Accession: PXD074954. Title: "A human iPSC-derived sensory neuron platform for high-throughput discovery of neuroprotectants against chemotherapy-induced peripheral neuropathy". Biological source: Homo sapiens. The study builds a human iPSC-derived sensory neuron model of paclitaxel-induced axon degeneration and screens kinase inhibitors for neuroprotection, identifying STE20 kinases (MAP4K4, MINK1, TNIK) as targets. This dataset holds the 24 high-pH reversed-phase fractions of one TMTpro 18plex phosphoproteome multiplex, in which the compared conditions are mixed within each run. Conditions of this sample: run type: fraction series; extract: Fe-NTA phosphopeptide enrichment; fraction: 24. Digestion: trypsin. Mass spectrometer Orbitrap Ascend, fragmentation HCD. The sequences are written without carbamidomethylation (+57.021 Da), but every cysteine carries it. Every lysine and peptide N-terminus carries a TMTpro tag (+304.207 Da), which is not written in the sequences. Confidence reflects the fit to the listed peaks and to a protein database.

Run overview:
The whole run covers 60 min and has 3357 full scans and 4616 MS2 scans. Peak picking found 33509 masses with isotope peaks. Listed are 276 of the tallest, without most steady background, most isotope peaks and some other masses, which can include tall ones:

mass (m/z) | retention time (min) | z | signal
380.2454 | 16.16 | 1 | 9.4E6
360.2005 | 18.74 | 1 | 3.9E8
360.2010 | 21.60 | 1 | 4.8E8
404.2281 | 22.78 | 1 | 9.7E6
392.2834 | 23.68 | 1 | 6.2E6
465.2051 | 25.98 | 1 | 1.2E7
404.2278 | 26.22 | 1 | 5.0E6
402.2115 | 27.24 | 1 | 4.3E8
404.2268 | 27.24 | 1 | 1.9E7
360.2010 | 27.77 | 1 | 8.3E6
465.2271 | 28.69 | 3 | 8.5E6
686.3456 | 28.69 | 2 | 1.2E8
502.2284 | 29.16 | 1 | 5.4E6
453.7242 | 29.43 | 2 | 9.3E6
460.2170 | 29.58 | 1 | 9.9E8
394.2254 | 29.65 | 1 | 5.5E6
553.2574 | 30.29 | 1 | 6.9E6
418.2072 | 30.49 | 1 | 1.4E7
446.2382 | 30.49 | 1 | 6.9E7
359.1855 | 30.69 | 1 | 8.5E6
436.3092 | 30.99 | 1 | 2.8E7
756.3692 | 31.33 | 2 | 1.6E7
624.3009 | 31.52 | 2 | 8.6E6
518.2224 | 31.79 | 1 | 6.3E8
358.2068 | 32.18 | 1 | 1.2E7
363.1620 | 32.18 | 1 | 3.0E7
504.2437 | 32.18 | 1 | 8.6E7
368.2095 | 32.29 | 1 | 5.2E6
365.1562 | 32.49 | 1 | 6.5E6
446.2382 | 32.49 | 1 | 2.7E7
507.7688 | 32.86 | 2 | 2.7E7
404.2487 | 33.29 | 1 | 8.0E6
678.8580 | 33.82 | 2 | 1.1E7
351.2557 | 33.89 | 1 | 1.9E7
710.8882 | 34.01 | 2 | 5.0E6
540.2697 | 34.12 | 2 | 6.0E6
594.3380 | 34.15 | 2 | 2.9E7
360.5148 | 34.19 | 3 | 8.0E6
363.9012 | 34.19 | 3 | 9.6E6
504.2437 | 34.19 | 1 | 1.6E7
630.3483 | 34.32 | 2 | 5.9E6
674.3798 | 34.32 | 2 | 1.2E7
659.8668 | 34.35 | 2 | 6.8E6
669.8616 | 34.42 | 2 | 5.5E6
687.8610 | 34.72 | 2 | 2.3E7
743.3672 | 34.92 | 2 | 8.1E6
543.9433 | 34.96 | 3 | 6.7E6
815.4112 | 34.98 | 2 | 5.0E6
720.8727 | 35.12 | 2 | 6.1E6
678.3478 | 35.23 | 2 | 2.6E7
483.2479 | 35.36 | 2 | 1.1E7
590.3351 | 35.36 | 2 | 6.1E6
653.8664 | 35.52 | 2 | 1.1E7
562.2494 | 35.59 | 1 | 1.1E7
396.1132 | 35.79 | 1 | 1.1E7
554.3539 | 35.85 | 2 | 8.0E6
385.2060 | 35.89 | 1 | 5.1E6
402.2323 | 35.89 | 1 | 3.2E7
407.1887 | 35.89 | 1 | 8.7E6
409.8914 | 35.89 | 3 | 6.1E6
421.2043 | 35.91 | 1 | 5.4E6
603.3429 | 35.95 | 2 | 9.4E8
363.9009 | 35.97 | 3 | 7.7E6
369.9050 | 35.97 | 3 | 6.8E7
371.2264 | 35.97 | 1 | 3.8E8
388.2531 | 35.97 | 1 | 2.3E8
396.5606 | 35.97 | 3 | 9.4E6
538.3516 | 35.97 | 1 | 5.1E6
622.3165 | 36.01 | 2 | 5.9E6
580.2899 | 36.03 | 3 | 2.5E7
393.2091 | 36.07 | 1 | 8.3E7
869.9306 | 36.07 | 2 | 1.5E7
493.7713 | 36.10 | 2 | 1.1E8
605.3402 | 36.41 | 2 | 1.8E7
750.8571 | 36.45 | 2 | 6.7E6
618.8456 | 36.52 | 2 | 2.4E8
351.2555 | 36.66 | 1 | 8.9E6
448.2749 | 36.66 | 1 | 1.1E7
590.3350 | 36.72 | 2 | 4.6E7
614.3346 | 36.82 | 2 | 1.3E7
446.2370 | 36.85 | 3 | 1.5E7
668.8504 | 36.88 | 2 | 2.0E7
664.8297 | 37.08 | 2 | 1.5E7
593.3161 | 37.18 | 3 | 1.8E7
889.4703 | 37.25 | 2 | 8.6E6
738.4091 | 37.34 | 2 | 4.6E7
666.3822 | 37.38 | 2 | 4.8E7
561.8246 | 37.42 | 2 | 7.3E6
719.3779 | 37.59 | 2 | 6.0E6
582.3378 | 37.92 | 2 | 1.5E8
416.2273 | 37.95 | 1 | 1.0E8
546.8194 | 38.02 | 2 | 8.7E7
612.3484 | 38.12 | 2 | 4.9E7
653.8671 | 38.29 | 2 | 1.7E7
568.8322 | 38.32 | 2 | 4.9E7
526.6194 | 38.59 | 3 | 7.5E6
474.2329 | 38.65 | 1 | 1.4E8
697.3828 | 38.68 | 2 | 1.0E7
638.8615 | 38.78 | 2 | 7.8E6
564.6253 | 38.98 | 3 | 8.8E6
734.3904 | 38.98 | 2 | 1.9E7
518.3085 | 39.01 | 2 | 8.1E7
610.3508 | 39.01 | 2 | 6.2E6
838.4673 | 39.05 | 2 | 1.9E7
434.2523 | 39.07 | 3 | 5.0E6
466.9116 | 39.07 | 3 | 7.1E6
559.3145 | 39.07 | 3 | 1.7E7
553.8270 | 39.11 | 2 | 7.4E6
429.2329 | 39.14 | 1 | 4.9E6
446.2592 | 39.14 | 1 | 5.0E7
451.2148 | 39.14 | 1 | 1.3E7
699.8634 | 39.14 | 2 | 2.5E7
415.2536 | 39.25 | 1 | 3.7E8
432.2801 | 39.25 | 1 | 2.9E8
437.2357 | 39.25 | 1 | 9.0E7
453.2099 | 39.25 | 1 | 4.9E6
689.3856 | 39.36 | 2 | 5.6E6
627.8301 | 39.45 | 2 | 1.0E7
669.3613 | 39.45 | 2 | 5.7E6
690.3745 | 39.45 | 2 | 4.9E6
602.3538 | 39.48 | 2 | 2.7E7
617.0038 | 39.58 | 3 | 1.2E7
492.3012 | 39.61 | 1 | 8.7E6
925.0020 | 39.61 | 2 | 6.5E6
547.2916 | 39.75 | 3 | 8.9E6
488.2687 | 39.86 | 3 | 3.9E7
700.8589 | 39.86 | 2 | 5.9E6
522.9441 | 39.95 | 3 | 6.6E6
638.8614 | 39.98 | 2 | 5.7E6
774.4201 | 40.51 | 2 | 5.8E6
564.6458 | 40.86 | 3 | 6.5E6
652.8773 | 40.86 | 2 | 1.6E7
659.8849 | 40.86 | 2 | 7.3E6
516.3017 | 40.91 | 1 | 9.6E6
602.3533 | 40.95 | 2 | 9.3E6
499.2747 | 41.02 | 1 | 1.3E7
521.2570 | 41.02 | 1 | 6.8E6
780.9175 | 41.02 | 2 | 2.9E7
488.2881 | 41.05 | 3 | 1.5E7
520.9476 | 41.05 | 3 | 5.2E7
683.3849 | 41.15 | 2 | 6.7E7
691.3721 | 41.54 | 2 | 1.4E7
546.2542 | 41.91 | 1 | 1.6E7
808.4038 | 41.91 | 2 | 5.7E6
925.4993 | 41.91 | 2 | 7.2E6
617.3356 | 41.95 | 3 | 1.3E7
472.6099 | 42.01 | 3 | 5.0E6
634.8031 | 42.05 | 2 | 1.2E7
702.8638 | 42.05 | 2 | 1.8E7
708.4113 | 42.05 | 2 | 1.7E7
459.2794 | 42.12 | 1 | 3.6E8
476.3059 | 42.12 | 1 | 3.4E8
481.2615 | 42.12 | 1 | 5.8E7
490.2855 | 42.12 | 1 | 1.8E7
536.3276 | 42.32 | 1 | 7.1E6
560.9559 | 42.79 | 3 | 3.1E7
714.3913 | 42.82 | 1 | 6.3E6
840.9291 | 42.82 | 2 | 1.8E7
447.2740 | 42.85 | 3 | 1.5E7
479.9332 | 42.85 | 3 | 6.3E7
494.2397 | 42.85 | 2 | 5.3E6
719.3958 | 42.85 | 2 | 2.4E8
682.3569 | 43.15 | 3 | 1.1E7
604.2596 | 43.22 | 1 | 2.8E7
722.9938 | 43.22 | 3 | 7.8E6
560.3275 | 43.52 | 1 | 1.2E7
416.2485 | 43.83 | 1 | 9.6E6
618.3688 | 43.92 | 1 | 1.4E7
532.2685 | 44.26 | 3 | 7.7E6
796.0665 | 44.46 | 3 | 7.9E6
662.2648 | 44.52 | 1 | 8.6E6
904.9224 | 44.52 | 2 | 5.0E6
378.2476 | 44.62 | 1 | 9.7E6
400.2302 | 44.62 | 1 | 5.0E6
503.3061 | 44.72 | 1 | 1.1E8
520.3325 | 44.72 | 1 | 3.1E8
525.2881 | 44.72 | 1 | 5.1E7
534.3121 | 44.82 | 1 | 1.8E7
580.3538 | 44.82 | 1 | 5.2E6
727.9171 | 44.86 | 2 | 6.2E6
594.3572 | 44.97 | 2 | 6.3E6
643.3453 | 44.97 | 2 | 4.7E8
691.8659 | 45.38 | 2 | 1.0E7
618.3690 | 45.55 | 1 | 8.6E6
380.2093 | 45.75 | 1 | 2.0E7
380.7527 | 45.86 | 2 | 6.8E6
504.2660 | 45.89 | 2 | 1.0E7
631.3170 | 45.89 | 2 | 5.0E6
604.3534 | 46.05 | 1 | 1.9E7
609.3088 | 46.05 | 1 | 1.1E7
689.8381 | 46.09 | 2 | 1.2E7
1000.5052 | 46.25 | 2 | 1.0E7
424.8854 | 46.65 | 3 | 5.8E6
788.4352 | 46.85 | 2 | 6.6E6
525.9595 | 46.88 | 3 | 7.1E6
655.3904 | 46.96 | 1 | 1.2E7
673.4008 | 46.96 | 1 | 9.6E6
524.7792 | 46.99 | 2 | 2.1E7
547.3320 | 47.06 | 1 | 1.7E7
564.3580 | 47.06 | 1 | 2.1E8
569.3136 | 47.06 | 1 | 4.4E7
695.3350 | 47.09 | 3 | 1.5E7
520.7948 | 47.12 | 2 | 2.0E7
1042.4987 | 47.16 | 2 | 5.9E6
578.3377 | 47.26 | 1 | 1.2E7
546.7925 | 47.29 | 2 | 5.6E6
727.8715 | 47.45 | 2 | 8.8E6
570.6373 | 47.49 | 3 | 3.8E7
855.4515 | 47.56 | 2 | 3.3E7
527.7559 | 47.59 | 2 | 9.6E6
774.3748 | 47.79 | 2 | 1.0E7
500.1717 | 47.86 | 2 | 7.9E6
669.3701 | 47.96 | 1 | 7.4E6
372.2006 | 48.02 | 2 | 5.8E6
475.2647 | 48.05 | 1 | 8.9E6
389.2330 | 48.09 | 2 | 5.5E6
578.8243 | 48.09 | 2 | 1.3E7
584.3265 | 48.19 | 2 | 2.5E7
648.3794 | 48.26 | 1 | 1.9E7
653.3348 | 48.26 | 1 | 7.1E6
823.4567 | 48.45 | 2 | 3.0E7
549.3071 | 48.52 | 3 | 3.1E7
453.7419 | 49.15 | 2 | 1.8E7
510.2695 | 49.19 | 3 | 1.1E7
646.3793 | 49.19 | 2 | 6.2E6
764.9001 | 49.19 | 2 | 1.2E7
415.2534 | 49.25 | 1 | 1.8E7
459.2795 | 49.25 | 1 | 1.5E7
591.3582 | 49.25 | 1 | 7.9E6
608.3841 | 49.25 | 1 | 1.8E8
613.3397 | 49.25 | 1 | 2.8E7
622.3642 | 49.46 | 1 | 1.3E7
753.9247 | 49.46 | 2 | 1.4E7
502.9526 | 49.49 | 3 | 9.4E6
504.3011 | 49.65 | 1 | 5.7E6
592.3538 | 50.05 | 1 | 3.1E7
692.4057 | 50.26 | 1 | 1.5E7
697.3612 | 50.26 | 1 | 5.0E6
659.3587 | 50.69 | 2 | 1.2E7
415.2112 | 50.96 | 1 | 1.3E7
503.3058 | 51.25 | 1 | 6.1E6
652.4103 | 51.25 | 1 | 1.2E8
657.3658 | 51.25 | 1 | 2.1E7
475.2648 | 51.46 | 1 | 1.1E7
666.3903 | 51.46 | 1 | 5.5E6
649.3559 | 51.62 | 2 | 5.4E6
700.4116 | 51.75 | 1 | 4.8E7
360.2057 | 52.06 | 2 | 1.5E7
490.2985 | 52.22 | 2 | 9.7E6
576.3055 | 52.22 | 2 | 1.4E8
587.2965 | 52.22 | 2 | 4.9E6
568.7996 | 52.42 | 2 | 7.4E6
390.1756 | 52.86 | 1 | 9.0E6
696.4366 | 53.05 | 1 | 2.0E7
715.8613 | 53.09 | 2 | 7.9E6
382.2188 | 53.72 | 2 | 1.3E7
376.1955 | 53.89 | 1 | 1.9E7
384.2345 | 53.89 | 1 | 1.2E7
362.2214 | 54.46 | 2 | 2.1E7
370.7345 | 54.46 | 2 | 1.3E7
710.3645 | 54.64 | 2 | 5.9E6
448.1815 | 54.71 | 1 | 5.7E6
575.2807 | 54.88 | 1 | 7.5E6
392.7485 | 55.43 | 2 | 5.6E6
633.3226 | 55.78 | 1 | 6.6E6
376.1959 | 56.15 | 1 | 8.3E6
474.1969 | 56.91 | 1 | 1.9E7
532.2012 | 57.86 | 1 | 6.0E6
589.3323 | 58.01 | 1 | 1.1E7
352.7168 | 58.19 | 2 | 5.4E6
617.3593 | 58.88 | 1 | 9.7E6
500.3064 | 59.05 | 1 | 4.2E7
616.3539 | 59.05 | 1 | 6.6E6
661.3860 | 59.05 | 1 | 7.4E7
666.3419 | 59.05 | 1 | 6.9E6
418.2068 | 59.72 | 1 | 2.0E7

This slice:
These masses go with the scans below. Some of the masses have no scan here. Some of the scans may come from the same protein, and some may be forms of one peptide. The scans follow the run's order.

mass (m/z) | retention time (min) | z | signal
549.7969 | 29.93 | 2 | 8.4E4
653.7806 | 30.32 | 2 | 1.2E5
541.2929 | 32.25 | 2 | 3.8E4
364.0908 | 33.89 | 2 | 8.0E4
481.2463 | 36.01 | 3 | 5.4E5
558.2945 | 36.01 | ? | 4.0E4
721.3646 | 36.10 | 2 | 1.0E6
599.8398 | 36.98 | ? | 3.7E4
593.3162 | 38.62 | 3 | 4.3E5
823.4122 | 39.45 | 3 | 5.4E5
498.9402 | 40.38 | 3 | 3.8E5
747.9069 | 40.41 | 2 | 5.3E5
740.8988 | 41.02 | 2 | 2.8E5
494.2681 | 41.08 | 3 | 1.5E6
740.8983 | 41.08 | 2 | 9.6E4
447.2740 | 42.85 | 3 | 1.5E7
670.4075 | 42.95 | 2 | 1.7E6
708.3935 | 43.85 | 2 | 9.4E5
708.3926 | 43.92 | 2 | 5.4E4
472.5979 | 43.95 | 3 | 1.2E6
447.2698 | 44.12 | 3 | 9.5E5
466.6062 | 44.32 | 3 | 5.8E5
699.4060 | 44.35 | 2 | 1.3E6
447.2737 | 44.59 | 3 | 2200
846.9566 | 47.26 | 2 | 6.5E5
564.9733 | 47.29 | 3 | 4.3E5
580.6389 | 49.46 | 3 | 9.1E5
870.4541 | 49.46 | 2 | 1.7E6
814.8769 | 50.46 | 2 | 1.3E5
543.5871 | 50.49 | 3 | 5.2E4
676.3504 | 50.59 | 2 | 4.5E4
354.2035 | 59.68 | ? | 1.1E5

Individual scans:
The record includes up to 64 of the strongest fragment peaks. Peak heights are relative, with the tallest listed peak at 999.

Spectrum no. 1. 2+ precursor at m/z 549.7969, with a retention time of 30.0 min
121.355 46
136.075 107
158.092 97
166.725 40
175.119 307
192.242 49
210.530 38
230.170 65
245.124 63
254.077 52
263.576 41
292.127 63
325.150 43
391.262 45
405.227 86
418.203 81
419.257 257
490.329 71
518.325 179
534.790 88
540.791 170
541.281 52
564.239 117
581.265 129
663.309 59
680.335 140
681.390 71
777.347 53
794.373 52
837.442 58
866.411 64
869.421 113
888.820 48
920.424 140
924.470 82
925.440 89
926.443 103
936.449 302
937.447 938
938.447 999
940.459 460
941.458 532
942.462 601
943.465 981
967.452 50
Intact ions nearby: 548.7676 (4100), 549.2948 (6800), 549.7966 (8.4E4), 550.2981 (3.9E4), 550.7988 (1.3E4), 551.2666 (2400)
Call: NVYS[Dehydrated]SSR
Match probability: 0.45
Next best: NVYSS[Dehydrated]SR (0.40); anything else (0.15)
The peaks do not settle the modification site.
From: Serine/arginine-rich splicing factor 10 (SRSF10, O75494)
Marked peaks (first sequence):
y1	175.12
b1	419.26
b2	518.33
precursor-H2O++	540.79
y6	680.34
y5	581.27
y5-NH3	564.24
imm. Y	136.08
y1-NH3	158.09
b6	924.47
y4	418.20
b3	681.39
a2	490.33
y2-NH3	245.12
y6-NH3	663.31
b5	837.44
precursor-NH3++	541.28
a1	391.26

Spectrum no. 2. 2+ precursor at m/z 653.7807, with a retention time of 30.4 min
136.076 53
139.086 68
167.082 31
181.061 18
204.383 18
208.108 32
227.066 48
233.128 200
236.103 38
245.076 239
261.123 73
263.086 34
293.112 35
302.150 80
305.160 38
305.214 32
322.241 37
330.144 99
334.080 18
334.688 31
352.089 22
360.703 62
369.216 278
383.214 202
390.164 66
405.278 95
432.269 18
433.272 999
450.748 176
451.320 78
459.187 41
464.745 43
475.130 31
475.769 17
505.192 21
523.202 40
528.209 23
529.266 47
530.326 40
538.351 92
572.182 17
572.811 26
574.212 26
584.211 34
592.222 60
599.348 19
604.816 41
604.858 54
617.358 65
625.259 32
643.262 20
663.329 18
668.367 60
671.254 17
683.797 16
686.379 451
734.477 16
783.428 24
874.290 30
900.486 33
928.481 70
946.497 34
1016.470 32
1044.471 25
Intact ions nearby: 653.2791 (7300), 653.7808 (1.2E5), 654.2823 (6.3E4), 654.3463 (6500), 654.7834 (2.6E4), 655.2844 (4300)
Call: QPSS[Phospho]PYED
Match probability: 0.99
From: Serine/arginine repetitive matrix protein 2 (SRRM2, Q9UQ35)
Marked peaks:
b1	433.27
b4-H3PO4	686.38
y2-H2O	245.08
internal PY-CO	233.13
a1	405.28
internal PY	261.12
internal PYE	390.16
b3	617.36
y5-H3PO4	592.22
imm. Y	136.08
b2	530.33
y4	523.20
internal YE	293.11
y2	263.09
b6-H3PO4	946.50
tag ion	305.21
a6	1016.47
y7	874.29
b6	1044.47
b5-H3PO4	783.43
internal PSS[Phospho]	352.09
y4-H2O	505.19
b3-H2O	599.35
internal PSS[Phospho]-H2O	334.08

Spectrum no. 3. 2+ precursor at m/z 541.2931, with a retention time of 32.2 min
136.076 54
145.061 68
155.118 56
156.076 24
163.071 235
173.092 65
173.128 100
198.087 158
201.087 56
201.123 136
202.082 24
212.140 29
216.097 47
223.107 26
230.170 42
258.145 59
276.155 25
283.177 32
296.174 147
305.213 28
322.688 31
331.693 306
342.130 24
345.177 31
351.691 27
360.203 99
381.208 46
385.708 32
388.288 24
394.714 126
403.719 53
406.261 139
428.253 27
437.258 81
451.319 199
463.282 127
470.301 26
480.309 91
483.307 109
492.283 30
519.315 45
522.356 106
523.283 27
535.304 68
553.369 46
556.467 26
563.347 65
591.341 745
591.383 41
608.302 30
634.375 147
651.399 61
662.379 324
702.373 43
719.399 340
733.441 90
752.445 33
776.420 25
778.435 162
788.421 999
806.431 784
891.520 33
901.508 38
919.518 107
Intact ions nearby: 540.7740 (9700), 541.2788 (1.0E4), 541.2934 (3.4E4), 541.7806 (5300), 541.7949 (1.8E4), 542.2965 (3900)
Call: TGQAGSLSG
Match probability: 0.99
From: MYND-type zinc finger-containing chromatin reader ZMYND8 (ZMYND8, Q9ULU4)
Marked peaks:
b6-H2O	788.42
b6	806.43
b3	591.34
b5	719.40
b4	662.38
y2	163.07
a6	778.44
internal AGS-H2O	198.09
b1	406.26
internal SL	201.12
b2	463.28
b7	919.52
internal SL-CO	173.13
y2-H2O	145.06
a3	563.35
y3-H2O	258.15
internal AGS	216.10
b5-NH3	702.37
b7-H2O	901.51
a7	891.52
y4-H2O	345.18
tag ion	305.21
y3	276.16

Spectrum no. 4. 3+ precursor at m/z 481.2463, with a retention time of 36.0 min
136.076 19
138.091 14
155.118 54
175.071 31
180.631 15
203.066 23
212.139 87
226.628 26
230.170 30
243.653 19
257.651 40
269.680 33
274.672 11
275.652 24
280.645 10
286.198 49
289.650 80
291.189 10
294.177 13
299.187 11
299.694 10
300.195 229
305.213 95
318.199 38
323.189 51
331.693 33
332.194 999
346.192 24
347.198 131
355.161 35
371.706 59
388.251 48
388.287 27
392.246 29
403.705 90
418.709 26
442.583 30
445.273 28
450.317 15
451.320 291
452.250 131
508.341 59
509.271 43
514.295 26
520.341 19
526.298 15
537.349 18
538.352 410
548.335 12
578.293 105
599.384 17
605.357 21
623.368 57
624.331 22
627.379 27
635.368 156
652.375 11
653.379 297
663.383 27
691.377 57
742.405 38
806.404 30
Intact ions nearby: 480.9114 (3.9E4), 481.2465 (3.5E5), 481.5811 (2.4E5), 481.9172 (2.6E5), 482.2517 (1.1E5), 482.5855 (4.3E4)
Call: M[Oxidation]GS[Phospho]LDSK
Match probability: 0.99
From: Nuclear receptor coactivator 2 (NCOA2, Q15596)
Marked peaks:
y2	538.35
y3	653.38
y1	451.32
y3-H2O	635.37
b1	452.25
b3-H3PO4	578.29
tag ion	305.21
b4-H3PO4	691.38
b2	509.27
y2++	269.68
b5-H3PO4	806.40
b2-CH4SO	445.27
y2-H2O	520.34

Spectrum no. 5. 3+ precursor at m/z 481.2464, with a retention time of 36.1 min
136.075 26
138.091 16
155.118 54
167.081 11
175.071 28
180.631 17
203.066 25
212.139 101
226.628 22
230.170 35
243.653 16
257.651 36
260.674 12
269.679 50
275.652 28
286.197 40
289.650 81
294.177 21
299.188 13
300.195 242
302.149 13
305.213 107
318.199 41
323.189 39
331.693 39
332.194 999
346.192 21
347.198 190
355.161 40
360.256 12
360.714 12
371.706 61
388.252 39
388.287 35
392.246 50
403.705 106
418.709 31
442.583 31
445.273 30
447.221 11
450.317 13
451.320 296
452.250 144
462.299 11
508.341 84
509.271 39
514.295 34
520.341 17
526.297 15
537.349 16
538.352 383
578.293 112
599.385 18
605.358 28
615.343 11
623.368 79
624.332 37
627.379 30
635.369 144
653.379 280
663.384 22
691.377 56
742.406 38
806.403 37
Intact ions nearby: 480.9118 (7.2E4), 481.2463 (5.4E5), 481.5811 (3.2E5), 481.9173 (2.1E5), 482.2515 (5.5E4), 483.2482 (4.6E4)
Same precursor as scan 4 and at about the same time. The peaks in common include scan 4's b1, b2, y1, y2, y2++ and y3.
Call: M[Oxidation]GS[Phospho]LDSK
Match probability: 0.99
From: Nuclear receptor coactivator 2 (NCOA2, Q15596)
Marked peaks:
y2	538.35
y1	451.32
y3	653.38
y3-H2O	635.37
b1	452.25
b3-H3PO4	578.29
tag ion	305.21
b4-H3PO4	691.38
y2++	269.68
b2	509.27
b5-H3PO4	806.40
b2-CH4SO	445.27
y2-H2O	520.34
y2-H2O++	260.67

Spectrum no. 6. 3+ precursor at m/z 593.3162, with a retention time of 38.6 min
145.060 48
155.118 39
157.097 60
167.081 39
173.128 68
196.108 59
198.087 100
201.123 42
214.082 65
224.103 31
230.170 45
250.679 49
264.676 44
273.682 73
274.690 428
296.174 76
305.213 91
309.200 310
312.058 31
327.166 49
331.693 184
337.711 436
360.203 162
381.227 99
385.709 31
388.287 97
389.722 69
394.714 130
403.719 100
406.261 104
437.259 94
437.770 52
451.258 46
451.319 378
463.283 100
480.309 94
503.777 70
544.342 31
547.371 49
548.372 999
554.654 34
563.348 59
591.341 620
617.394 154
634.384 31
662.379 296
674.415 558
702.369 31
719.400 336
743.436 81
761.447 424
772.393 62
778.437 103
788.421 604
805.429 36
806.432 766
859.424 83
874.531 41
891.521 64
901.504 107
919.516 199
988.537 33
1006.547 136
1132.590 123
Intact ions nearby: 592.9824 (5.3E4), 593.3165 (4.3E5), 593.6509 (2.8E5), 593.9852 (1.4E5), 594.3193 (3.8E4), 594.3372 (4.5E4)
Relative to scan 3, the neutral mass is about 696.36 Da heavier. Recurring here: scan 3's b1, b2, b3, b4, b5, b6 and b7. Moved by the same mass: scan 3's y2 to 859.42 (y5 here).
Call: TGQAGSLSGS[Phospho]PK
Match probability: 0.99
From: MYND-type zinc finger-containing chromatin reader ZMYND8 (ZMYND8, Q9ULU4)
Marked peaks:
y2	548.37
b6	806.43
b3	591.34
b6-H2O	788.42
y4-H3PO4	674.42
y4-H3PO4++	337.71
y2++	274.69
y5-H3PO4	761.45
y1	451.32
b5	719.40
y3-H3PO4++	309.20
b4	662.38
b7	919.52
y3-H3PO4	617.39
b8	1006.55
b10-H3PO4	1132.59
b7-H2O	901.50
b1	406.26
a6	778.44
b2	463.28
y5-H3PO4++	381.23
tag ion	305.21
y5	859.42
internal SL-CO	173.13
a7	891.52
y4	772.39
a3	563.35
y6-H3PO4++	437.77
internal GS	145.06
internal SL	201.12
y6-H3PO4	874.53
b8-H2O	988.54
a4	634.38
internal SGS[Phospho]	312.06
b5-NH3	702.37

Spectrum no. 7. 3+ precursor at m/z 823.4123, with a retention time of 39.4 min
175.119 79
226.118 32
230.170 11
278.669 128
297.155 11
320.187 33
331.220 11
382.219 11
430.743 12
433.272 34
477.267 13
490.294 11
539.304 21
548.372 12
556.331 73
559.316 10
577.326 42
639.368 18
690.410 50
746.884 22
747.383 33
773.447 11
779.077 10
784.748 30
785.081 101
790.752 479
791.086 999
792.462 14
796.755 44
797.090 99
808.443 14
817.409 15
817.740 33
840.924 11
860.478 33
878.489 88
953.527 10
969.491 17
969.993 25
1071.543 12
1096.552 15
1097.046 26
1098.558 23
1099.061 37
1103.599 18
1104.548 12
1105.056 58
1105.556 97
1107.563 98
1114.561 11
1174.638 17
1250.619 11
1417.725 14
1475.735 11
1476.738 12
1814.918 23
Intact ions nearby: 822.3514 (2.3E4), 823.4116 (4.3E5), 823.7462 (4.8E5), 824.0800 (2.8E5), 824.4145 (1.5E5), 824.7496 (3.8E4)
Call: QGSITSPQANEQSVT[Phospho]PQRR
Match probability: 0.98
From: Serine/arginine repetitive matrix protein 2 (SRRM2, Q9UQ35)
Marked peaks:
precursor-H3PO4+++ isotope	791.09
precursor-H3PO4+++	790.75
y4++	278.67
b6	878.49
y1	175.12
y4	556.33
b4	690.41
b3	577.33
b1	433.27
y5-H3PO4++	320.19
precursor-NH3+++	817.74
y13-H3PO4++ isotope	747.38
b6-H2O	860.48
internal PQ	226.12
y18-H3PO4++ isotope	969.99
b15-H3PO4	1814.92
y13-H3PO4++	746.88
y4-NH3	539.30
b8	1103.60
y5-H3PO4	639.37
b9	1174.64
y18-H3PO4++	969.49
precursor-H2O+++	817.41
b11	1417.73
y8-H3PO4++	477.27
b2	490.29
internal PQR	382.22
y15-H3PO4++	840.92
internal PQA	297.16
b5-H2O	773.45
y2	331.22
b3-H2O	559.32
y8-H3PO4	953.53

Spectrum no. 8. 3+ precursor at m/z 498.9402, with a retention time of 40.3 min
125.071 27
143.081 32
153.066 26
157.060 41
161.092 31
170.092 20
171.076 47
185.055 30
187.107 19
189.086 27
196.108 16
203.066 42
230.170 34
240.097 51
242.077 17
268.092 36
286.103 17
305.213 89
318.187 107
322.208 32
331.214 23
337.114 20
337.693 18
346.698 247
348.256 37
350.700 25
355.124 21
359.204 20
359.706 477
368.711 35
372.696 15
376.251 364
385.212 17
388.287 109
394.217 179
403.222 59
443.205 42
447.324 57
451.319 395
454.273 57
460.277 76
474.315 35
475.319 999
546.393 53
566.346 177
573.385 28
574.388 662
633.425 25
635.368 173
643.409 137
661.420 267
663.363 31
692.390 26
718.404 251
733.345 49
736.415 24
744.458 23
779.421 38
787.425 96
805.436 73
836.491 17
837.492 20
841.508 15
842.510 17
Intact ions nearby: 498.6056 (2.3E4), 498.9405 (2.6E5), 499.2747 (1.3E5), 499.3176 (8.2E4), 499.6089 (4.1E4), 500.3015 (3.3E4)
Call: AVVSTS[Phospho]DK
Match probability: 0.99
From: Receptor-type tyrosine-protein phosphatase epsilon (PTPRE, P23469)
Marked peaks:
b2	475.32
b3	574.39
y1	451.32
b1	376.25
b4	661.42
y2	566.35
y3-H3PO4	635.37
b4-H2O	643.41
y3-H3PO4++	318.19
tag ion	305.21
a2	447.32
a3	546.39
y3	733.35
internal ST-H2O	171.08
a1	348.26
y4-H3PO4++	368.71
internal ST-CO	161.09
internal ST	189.09
a4	633.43
y4-H3PO4	736.42
b5-H2O	744.46
internal VS	187.11

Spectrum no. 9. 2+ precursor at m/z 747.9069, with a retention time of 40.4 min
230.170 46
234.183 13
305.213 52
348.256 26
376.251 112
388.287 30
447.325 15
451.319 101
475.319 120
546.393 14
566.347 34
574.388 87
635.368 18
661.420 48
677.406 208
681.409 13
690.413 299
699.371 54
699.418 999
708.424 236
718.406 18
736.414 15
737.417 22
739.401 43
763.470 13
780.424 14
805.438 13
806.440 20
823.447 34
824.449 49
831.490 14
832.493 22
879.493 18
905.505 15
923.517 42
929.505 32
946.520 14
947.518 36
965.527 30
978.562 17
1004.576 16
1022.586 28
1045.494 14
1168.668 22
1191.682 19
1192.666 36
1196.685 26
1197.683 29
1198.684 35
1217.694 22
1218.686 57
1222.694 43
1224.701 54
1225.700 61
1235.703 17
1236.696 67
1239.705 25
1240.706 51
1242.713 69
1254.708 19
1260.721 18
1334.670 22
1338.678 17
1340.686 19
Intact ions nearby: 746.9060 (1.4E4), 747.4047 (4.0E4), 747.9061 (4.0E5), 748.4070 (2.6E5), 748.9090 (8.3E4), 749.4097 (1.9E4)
Same neutral mass as scan 8, at another charge and at about the same time. The peaks in common include scan 8's b1, b2, b3, b4, y1 and y2.
Call: AVVSTS[Phospho]DK
Match probability: 0.75
Next best: AVVST[Phospho]SDK (0.20)
The peaks do not settle the modification site.
From: Receptor-type tyrosine-protein phosphatase epsilon (PTPRE, P23469)
Marked peaks (first sequence):
b2	475.32
b1	376.25
y1	451.32
b3	574.39
tag ion	305.21
b4	661.42
y2	566.35
y5-H3PO4	823.45
a1	348.26
y3-H3PO4	635.37
y4-H3PO4	736.41
a2	447.33
a3	546.39
b7-H3PO4	946.52
b6-H3PO4	831.49

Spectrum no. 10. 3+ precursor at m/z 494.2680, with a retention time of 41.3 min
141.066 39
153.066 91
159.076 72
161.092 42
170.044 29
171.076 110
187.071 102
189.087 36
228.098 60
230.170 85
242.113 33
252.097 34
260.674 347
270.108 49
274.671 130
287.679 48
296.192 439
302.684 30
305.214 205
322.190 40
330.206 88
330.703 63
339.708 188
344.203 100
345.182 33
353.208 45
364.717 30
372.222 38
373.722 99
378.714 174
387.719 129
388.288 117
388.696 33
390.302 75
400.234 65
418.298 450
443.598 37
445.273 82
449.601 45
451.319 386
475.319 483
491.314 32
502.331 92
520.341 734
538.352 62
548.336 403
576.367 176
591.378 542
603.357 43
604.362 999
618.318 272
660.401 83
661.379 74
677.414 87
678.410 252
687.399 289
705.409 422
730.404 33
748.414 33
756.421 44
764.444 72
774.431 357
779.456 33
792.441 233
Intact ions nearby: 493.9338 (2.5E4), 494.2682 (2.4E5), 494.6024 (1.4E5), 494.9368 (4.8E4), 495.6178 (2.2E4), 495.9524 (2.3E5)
Call: LGETSAS[Phospho]K
Match probability: 0.99
From: Oxytocin receptor (OXTR, P30559)
Marked peaks:
b3	604.36
y2-H3PO4	520.34
y3-H3PO4	591.38
b2	475.32
b1	418.30
y3-H3PO4++	296.19
b4	705.41
y1	451.32
b5-H2O	774.43
y2-H3PO4++	260.67
b4-H2O	687.40
y2	618.32
y4-H3PO4	678.41
b5	792.44
tag ion	305.21
y4-H3PO4++	339.71
a3	576.37
internal TS-H2O	171.08
internal GE	187.07
a4	677.41
a1	390.30
a5	764.44
internal SA	159.08
internal TS-CO	161.09
internal SA-H2O	141.07
internal TS	189.09
y5-H3PO4	779.46
y4++	388.70
y3++	345.18

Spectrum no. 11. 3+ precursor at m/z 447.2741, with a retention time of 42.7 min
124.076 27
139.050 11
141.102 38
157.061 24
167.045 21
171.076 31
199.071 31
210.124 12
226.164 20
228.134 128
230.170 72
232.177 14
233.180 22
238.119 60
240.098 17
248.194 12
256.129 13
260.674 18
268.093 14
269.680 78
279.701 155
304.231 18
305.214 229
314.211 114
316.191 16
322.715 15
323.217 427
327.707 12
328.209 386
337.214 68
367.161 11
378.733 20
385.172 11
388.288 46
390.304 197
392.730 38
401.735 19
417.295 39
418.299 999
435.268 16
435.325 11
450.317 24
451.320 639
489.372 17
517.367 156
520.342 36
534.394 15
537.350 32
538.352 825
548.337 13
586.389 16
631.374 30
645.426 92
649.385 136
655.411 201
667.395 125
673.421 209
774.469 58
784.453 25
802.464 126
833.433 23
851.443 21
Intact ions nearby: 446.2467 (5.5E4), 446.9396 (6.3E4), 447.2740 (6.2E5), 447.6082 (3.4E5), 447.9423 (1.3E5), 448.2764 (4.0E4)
Call: LVS[Dehydrated]SESK
Match probability: 0.55
Next best: LVSS[Dehydrated]ESK (0.35)
The peaks do not settle the modification site.
From: Wolframin (WFS1, O76024)
Marked peaks (first sequence):
b1	418.30
y2	538.35
y1	451.32
tag ion	305.21
b4	673.42
b4-H2O	655.41
a1	390.30
b2	517.37
y3-H2O	649.39
b5	802.46
y3	667.40
a4	645.43
y2++	269.68
internal VS[Dehydrated]S-H2O	238.12
a5	774.47
y2-H2O	520.34
b5-H2O	784.45
internal S[Dehydrated]S	157.06
y1++	226.16
y2-H2O++	260.67
a2	489.37
b3	586.39
internal VS[Dehydrated]S	256.13
internal S[Dehydrated]S-H2O	139.05
internal VS[Dehydrated]SE	385.17

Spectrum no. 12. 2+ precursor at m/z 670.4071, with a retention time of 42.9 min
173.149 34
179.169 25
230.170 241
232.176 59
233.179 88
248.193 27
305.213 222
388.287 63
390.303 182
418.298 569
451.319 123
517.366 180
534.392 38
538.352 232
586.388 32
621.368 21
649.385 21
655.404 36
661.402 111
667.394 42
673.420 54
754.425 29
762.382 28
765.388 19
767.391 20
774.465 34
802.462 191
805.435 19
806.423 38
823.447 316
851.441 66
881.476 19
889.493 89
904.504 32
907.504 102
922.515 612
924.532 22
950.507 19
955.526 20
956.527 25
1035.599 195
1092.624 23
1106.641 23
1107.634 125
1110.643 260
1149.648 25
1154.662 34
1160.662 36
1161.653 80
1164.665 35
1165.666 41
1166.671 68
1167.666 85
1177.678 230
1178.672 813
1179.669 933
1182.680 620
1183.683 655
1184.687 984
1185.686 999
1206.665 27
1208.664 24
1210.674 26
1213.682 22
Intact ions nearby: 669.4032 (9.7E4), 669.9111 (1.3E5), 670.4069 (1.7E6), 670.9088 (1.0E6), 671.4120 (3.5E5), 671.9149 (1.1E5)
Call: LVS[Dehydrated]SESK
Match probability: 0.90
From: Wolframin (WFS1, O76024)
Marked peaks:
y6	922.52
b1	418.30
y5	823.45
y2	538.35
tag ion	305.21
b5	802.46
a1	390.30
b2	517.37
y1	451.32
precursor-H2O++	661.40
b6	889.49
b4	673.42
y3	667.39
y5-NH3	806.42
b4-H2O	655.40
a5	774.47
y6-H2O	904.50
b3	586.39
y4	754.43
y3-H2O	649.39
y5-H2O	805.44

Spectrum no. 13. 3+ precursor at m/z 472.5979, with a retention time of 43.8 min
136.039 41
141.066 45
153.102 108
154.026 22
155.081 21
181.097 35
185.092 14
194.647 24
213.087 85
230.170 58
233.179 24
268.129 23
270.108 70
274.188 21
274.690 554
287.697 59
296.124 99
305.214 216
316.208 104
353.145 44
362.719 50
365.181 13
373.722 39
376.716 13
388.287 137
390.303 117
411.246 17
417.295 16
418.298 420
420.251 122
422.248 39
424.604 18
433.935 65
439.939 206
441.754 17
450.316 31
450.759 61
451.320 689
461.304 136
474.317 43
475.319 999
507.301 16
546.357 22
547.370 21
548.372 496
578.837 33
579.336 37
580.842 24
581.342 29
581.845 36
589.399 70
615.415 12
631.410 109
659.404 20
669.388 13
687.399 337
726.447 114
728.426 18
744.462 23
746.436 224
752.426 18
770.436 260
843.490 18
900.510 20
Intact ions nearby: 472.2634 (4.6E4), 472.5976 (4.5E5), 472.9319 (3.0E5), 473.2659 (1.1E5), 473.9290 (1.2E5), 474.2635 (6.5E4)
Call: LGPDT[Phospho]PK
Match probability: 0.99
From: Hamartin (TSC1, Q92574)
Marked peaks:
b2	475.32
y1	451.32
y2++	274.69
y2	548.37
b1	418.30
b4	687.40
b5-H3PO4	770.44
y4-H3PO4	746.44
tag ion	305.21
precursor-H3PO4+++	439.94
a1	390.30
y3-H3PO4	631.41
y3-H3PO4++	316.21
internal PD	213.09
internal GPD	270.11
y6-H3PO4++	450.76
y5-H3PO4++	422.25
y4-H3PO4++	373.72
internal GP	155.08
a4	659.40
y6-H3PO4	900.51
y5-H3PO4	843.49
internal PD-CO	185.09
b4-H2O	669.39

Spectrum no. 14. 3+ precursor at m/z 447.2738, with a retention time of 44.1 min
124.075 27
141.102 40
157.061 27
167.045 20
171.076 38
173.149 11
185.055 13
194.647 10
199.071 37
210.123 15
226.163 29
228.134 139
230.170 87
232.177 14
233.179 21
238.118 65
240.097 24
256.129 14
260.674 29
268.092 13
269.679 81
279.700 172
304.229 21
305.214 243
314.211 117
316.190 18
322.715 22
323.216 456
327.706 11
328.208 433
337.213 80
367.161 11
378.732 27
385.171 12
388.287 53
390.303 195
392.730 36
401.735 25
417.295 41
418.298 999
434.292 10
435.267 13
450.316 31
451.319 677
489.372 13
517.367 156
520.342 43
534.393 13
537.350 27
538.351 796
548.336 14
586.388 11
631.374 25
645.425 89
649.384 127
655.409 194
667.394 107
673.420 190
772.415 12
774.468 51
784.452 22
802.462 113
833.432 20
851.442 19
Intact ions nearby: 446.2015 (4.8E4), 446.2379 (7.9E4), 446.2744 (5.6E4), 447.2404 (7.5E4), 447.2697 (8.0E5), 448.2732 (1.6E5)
The same neutral mass as scan 12, in a different charge state. Shared peaks include that scan's b1, b2, b3, b4, b5, y1, y2 and y3.
Call: LVS[Dehydrated]SESK
Match probability: 0.55
Next best: LVSS[Dehydrated]ESK (0.35)
The peaks do not settle the modification site.
From: Wolframin (WFS1, O76024)
Marked peaks (first sequence):
b1	418.30
y2	538.35
y1	451.32
tag ion	305.21
a1	390.30
b4-H2O	655.41
b4	673.42
b2	517.37
y3-H2O	649.38
b5	802.46
y3	667.39
a4	645.43
y2++	269.68
internal VS[Dehydrated]S-H2O	238.12
a5	774.47
y2-H2O	520.34
y2-H2O++	260.67
y1++	226.16
internal S[Dehydrated]S	157.06
b5-H2O	784.45
internal VS[Dehydrated]S	256.13
a2	489.37
internal VS[Dehydrated]SE	385.17
b3	586.39
y1-NH3	434.29

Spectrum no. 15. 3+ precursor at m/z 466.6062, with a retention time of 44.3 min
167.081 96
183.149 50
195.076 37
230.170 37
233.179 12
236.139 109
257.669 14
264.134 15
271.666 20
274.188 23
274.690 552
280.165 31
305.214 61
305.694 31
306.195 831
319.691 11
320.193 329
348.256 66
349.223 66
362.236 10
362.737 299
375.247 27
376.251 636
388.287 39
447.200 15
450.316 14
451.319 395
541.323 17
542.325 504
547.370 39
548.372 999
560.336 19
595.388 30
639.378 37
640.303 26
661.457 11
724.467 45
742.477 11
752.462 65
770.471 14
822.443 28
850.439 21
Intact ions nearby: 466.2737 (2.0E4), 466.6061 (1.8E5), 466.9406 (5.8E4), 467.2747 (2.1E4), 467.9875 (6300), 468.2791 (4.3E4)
Call: APS[Phospho]PLPK
Match probability: 0.99
From: Ubiquitin-associated domain-containing protein 1 (UBAC1, Q9BSL1)
Marked peaks:
y2	548.37
b1	376.25
y2++	274.69
b3-H3PO4	542.33
y1	451.32
a1	348.26
b5-H3PO4	752.46
tag ion	305.21
b4-H3PO4	639.38
a5	822.44
b3	640.30
b5	850.44
y3	661.46

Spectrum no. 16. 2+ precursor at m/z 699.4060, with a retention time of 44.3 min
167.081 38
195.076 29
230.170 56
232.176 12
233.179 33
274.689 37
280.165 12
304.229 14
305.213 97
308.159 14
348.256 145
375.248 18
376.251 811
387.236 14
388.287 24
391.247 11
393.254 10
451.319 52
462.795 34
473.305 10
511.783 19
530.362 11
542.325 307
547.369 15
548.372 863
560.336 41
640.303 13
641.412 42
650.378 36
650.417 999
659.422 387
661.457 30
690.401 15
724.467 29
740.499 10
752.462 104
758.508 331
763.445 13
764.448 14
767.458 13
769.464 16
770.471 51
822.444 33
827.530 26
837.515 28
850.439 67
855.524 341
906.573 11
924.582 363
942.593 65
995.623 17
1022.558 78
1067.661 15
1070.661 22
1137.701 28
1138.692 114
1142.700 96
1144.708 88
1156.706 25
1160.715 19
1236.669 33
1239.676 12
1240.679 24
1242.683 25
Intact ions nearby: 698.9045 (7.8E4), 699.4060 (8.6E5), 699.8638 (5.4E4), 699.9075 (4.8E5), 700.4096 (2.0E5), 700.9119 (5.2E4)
The same neutral mass as scan 15, at another charge and at about the same time. Recurring here: that scan's b1, b3, b5, y1, y2 and y3.
Call: APS[Phospho]PLPK
Match probability: 0.99
From: Ubiquitin-associated domain-containing protein 1 (UBAC1, Q9BSL1)
Marked peaks:
precursor-H3PO4++	650.42
y2	548.37
b1	376.25
y6-H3PO4	924.58
y4	758.51
b3-H3PO4	542.33
a1	348.26
b5-H3PO4	752.46
tag ion	305.21
y6	1022.56
b5	850.44
y1	451.32
y6-H3PO4++	462.80
a5	822.44
y3	661.46
y5-H3PO4	827.53
y6++	511.78
precursor-H2O++	690.40
b3	640.30
y2-H2O	530.36
y4-H2O	740.50
b2	473.31

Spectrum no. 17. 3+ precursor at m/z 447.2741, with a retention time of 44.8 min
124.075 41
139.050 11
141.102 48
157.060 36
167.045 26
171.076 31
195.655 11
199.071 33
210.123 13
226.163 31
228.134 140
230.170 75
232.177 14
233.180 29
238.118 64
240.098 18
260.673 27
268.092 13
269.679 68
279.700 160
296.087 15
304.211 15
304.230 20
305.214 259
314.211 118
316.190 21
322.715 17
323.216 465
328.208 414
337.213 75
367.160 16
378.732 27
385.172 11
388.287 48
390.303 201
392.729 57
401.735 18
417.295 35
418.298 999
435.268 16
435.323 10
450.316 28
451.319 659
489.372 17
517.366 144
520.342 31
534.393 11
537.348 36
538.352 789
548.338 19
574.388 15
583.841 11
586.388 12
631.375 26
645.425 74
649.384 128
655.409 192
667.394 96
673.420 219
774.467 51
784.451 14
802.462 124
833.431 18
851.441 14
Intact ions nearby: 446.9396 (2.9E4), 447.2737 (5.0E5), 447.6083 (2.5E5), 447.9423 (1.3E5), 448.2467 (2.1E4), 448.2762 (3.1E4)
Same neutral mass as scan 12, at another charge, but 2 min later. The peaks in common include that scan's b1, b2, b3, b4, b5, y1, y2 and y3.
Call: LVS[Dehydrated]SESK
Match probability: 0.55
Next best: LVSS[Dehydrated]ESK (0.35)
The peaks do not settle the modification site.
From: Wolframin (WFS1, O76024)
Marked peaks (first sequence):
b1	418.30
y2	538.35
y1	451.32
tag ion	305.21
b4	673.42
a1	390.30
b4-H2O	655.41
b2	517.37
y3-H2O	649.38
b5	802.46
y3	667.39
a4	645.43
y2++	269.68
a5	774.47
internal S[Dehydrated]S	157.06
y2-H2O	520.34
y1++	226.16
y2-H2O++	260.67
a2	489.37
b5-H2O	784.45
b3	586.39
internal VS[Dehydrated]SE	385.17
internal S[Dehydrated]S-H2O	139.05

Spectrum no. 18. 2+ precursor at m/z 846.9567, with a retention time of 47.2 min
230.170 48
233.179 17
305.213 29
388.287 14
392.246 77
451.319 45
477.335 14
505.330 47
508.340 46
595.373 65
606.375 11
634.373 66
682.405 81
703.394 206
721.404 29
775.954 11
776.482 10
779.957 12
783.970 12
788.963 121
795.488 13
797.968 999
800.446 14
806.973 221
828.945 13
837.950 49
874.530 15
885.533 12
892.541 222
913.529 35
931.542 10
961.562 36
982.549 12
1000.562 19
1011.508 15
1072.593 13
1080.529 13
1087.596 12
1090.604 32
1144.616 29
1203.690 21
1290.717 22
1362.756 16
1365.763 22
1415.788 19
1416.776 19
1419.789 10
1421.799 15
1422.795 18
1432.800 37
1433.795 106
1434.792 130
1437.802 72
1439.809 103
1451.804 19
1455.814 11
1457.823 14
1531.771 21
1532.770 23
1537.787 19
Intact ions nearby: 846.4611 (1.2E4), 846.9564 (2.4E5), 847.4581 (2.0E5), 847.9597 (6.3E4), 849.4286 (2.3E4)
Call: SLES[Phospho]PLSSGK
Match probability: 0.99
From: Protein turtle homolog B (IGSF9B, Q9UPX0)
Marked peaks:
precursor-H3PO4++	797.97
y6	892.54
b4-H3PO4	703.39
y4	682.41
b1	392.25
b3	634.37
y3	595.37
precursor-H2O++	837.95
b2	505.33
y2	508.34
y1	451.32
y7-H3PO4	961.56
b6-H3PO4	913.53
y8-H3PO4	1090.60
tag ion	305.21
b9-H3PO4	1144.62
y9-H3PO4	1203.69
b7-H3PO4	1000.56
b6	1011.51
y6-H2O	874.53
b5-H3PO4	800.45
a2	477.34
b7-H2O	1080.53
y5	795.49
b8-H3PO4	1087.60
a3	606.38

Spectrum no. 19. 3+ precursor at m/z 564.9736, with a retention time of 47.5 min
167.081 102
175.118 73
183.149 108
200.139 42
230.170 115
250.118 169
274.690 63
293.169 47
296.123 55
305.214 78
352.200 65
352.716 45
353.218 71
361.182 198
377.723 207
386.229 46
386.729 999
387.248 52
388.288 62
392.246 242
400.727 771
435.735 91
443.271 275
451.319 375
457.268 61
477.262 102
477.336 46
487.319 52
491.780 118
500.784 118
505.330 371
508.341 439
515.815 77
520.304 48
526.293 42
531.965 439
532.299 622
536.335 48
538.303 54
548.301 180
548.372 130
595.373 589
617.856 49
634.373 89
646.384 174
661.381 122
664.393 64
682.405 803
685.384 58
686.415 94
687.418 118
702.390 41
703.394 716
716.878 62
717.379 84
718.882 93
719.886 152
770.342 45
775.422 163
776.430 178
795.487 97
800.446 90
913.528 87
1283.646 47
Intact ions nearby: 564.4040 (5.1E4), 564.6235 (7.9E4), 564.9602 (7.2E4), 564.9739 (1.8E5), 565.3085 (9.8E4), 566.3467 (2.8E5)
Same neutral mass as scan 18, in a different charge state and at about the same time. The peaks in common include scan 18's b1, b2, b3, y1, y2, y3, y4 and y5.
Call: SLES[Phospho]PLSSGK
Match probability: 0.99
From: Protein turtle homolog B (IGSF9B, Q9UPX0)
Marked peaks:
y4	682.41
b4-H3PO4	703.39
y3	595.37
y2	508.34
y1	451.32
b2	505.33
b1	392.25
y5	795.49
b5-H3PO4	800.45
b3	634.37
b6-H3PO4	913.53
tag ion	305.21
y4-H2O	664.39
b2-H2O	487.32
y9-H2O	1283.65
a2	477.34

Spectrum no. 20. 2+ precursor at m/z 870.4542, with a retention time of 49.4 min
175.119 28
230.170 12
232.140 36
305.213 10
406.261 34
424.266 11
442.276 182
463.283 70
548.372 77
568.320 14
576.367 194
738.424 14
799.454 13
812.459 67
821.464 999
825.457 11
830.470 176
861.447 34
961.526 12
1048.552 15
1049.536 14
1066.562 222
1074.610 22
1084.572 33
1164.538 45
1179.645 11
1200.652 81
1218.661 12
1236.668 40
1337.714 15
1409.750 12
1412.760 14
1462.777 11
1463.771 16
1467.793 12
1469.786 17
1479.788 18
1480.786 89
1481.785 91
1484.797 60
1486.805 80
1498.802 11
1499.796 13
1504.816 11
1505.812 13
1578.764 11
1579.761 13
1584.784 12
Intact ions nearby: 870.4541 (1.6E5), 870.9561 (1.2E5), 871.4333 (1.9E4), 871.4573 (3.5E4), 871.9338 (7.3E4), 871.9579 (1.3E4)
Call: TGIPGSSGLGS[Phospho]PLGR
Match probability: 0.99
From: Bridge-like lipid transfer protein family member 1 (BLTP1, Q2LD37)
Marked peaks:
precursor-H3PO4++	821.46
y12-H3PO4	1066.56
b3	576.37
y4	442.28
b11-H3PO4	1200.65
a3	548.37
b2	463.28
y12	1164.54
y14-H3PO4	1236.67
y2	232.14
b1	406.26
precursor-H2O++	861.45
y1	175.12
b9	1074.61
y6-H3PO4	568.32
y8-H3PO4	738.42
b6-H2O	799.45
b8	961.53
y9-H3PO4	825.46
y4-H2O	424.27
y13-H3PO4	1179.65
tag ion	305.21

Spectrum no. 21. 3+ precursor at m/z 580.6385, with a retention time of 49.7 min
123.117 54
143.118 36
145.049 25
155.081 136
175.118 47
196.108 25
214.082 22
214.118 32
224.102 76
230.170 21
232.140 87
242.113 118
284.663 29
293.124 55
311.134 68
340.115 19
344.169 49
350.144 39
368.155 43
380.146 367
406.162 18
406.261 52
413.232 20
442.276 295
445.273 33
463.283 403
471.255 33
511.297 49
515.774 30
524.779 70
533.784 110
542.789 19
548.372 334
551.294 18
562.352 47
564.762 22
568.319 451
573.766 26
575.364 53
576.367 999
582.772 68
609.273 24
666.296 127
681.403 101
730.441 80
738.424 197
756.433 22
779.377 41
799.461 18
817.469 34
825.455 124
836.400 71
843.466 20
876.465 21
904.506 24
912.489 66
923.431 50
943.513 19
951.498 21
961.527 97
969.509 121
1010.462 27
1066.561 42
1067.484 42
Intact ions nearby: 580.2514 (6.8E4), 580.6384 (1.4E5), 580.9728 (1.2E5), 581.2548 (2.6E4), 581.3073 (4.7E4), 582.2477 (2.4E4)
Same neutral mass as scan 20, in a different charge state and at about the same time. Shared peaks include scan 20's b1, b2, b3, b8, y1, y2 and y4.
Call: TGIPGSSGLGS[Phospho]PLGR
Match probability: 0.99
From: Bridge-like lipid transfer protein family member 1 (BLTP1, Q2LD37)
Marked peaks:
b3	576.37
y6-H3PO4	568.32
b2	463.28
a3	548.37
y4	442.28
y8-H3PO4	738.42
internal PG	155.08
y6	666.30
y9-H3PO4	825.46
y11-H3PO4	969.51
internal PGS	242.11
y12-H3PO4++	533.78
y7-H3PO4	681.40
b8	961.53
y2	232.14
b5	730.44
internal PGS-H2O	224.10
y8	836.40
y12++	582.77
y10-H3PO4	912.49
b1	406.26
y9	923.43
y5-H3PO4	511.30
y1	175.12
y12-H3PO4	1066.56
y11	1067.48
y7	779.38
b6	817.47
b2-H2O	445.27
y6-H3PO4++	284.66
y10	1010.46
y12-H2O++	573.77
b7	904.51
y5	609.27
y9-H3PO4++	413.23
b8-H2O	943.51
b6-H2O	799.46

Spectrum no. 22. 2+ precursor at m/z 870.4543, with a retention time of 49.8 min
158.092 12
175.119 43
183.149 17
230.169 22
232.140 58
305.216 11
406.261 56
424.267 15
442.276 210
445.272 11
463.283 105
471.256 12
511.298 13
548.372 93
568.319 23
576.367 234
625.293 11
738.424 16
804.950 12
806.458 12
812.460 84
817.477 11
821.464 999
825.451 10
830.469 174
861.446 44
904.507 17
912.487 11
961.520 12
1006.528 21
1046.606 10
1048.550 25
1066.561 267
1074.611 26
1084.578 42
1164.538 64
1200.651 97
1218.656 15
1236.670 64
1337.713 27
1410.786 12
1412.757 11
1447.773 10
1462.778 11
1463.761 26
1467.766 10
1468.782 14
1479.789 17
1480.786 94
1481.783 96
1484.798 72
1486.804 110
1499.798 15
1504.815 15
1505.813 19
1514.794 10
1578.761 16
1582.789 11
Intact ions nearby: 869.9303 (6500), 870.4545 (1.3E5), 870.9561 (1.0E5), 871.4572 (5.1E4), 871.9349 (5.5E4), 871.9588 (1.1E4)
The same precursor as scan 20 and at about the same time. Shared peaks include that scan's b2, b3, b8, b9, y1, y2, y4 and y12.
Call: TGIPGSSGLGS[Phospho]PLGR
Match probability: 0.99
From: Bridge-like lipid transfer protein family member 1 (BLTP1, Q2LD37)
Marked peaks:
precursor-H3PO4++	821.46
y12-H3PO4	1066.56
b3	576.37
y4	442.28
b2	463.28
b11-H3PO4	1200.65
a3	548.37
y12	1164.54
y14-H3PO4	1236.67
y2	232.14
b1	406.26
precursor-H2O++	861.45
y1	175.12
b9	1074.61
y6-H3PO4	568.32
b7	904.51
y8-H3PO4	738.42
y4-H2O	424.27
y5-H3PO4	511.30
b13-H3PO4	1410.79
b8	961.52
y1-NH3	158.09
tag ion	305.22
b6	817.48
b2-H2O	445.27
y10-H3PO4	912.49
y9-H3PO4	825.45

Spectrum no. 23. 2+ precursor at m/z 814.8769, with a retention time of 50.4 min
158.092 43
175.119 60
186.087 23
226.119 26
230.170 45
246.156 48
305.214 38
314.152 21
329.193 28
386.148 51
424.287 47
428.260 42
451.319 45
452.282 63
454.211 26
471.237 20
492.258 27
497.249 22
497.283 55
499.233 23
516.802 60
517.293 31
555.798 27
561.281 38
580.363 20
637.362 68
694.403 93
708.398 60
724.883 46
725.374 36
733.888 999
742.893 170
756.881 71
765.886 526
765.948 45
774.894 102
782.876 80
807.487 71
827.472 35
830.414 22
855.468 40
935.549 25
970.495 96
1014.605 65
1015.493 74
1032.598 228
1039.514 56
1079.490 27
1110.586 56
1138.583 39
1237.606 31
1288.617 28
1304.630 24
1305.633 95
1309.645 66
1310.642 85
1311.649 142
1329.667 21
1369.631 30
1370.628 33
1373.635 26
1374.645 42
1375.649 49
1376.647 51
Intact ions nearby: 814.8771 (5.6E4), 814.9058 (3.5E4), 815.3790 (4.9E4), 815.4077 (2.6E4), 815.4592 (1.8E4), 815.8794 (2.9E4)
Call: FGQAFDS[Phospho]VM[Oxidation]AR
Match probability: 0.99
From: Tyrosine-protein kinase receptor TYRO3 (TYRO3, Q06418)
Marked peaks:
precursor-H3PO4++	765.89
b6	970.50
precursor-CH4SO++	782.88
b3	637.36
b1	452.28
b4	708.40
y1	175.12
b7-H3PO4	1039.51
y2	246.16
a1	424.29
y1-NH3	158.09
y4-CH4SO	428.26
b5	855.47
b8-H3PO4	1138.58
y5-H3PO4	561.28
tag ion	305.21
a5	827.47
y3-CH4SO	329.19
y4	492.26
y10-H3PO4	1079.49

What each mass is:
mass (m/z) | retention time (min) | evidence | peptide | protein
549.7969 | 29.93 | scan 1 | NVYS[Dehydrated]SSR (site uncertain) | SRSF10
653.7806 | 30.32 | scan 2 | QPSS[Phospho]PYED | SRRM2
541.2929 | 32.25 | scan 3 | TGQAGSLSG | ZMYND8
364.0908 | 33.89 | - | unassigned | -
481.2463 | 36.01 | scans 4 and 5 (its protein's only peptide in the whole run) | M[Oxidation]GS[Phospho]LDSK | NCOA2 (rests on one peptide)
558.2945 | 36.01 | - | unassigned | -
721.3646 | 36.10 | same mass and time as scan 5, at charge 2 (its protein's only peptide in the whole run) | M[Oxidation]GS[Phospho]LDSK | NCOA2 (rests on one peptide)
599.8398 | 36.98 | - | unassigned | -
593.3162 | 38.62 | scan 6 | TGQAGSLSGS[Phospho]PK | ZMYND8
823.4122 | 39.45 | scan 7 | QGSITSPQANEQSVT[Phospho]PQRR | SRRM2
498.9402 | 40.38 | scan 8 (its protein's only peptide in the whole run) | AVVSTS[Phospho]DK | PTPRE (rests on one peptide)
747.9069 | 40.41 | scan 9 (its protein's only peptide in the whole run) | AVVSTS[Phospho]DK (site uncertain) | PTPRE (rests on one peptide)
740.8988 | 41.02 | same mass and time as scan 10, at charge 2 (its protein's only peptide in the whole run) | LGETSAS[Phospho]K | OXTR (rests on one peptide)
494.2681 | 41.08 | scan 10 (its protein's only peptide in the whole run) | LGETSAS[Phospho]K | OXTR (rests on one peptide)
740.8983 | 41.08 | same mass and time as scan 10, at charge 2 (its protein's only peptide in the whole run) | LGETSAS[Phospho]K | OXTR (rests on one peptide)
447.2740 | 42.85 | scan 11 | LVS[Dehydrated]SESK (site uncertain) | WFS1
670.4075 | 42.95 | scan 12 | LVS[Dehydrated]SESK | WFS1
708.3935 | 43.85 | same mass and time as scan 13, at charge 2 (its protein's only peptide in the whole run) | LGPDT[Phospho]PK | TSC1 (rests on one peptide)
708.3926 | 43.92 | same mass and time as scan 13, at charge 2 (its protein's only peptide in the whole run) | LGPDT[Phospho]PK | TSC1 (rests on one peptide)
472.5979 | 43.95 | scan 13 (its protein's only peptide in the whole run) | LGPDT[Phospho]PK | TSC1 (rests on one peptide)
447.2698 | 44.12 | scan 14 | LVS[Dehydrated]SESK (site uncertain) | WFS1
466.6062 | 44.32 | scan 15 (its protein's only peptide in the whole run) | APS[Phospho]PLPK | UBAC1 (rests on one peptide)
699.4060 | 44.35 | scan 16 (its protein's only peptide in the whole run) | APS[Phospho]PLPK | UBAC1 (rests on one peptide)
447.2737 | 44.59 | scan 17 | LVS[Dehydrated]SESK (site uncertain) | WFS1
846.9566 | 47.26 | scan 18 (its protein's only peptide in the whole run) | SLES[Phospho]PLSSGK | IGSF9B (rests on one peptide)
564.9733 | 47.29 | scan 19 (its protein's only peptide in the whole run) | SLES[Phospho]PLSSGK | IGSF9B (rests on one peptide)
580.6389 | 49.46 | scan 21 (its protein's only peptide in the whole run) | TGIPGSSGLGS[Phospho]PLGR | BLTP1 (rests on one peptide)
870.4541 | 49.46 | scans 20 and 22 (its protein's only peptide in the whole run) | TGIPGSSGLGS[Phospho]PLGR | BLTP1 (rests on one peptide)
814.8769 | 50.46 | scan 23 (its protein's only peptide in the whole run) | FGQAFDS[Phospho]VM[Oxidation]AR | TYRO3 (rests on one peptide)
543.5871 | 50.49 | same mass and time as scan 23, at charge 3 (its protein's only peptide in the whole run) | FGQAFDS[Phospho]VM[Oxidation]AR | TYRO3 (rests on one peptide)
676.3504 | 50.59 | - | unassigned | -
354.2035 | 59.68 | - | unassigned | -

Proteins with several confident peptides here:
- Scans 2 and 7: 2 peptides of Serine/arginine repetitive matrix protein 2 (SRRM2, Q9UQ35). These scans cover residues 330-337 and 852-870 of its 2752 residues.
- Scans 3 and 6: 2 peptides of MYND-type zinc finger-containing chromatin reader ZMYND8 (ZMYND8, Q9ULU4). These scans cover residues 481-492 of its 1186 residues.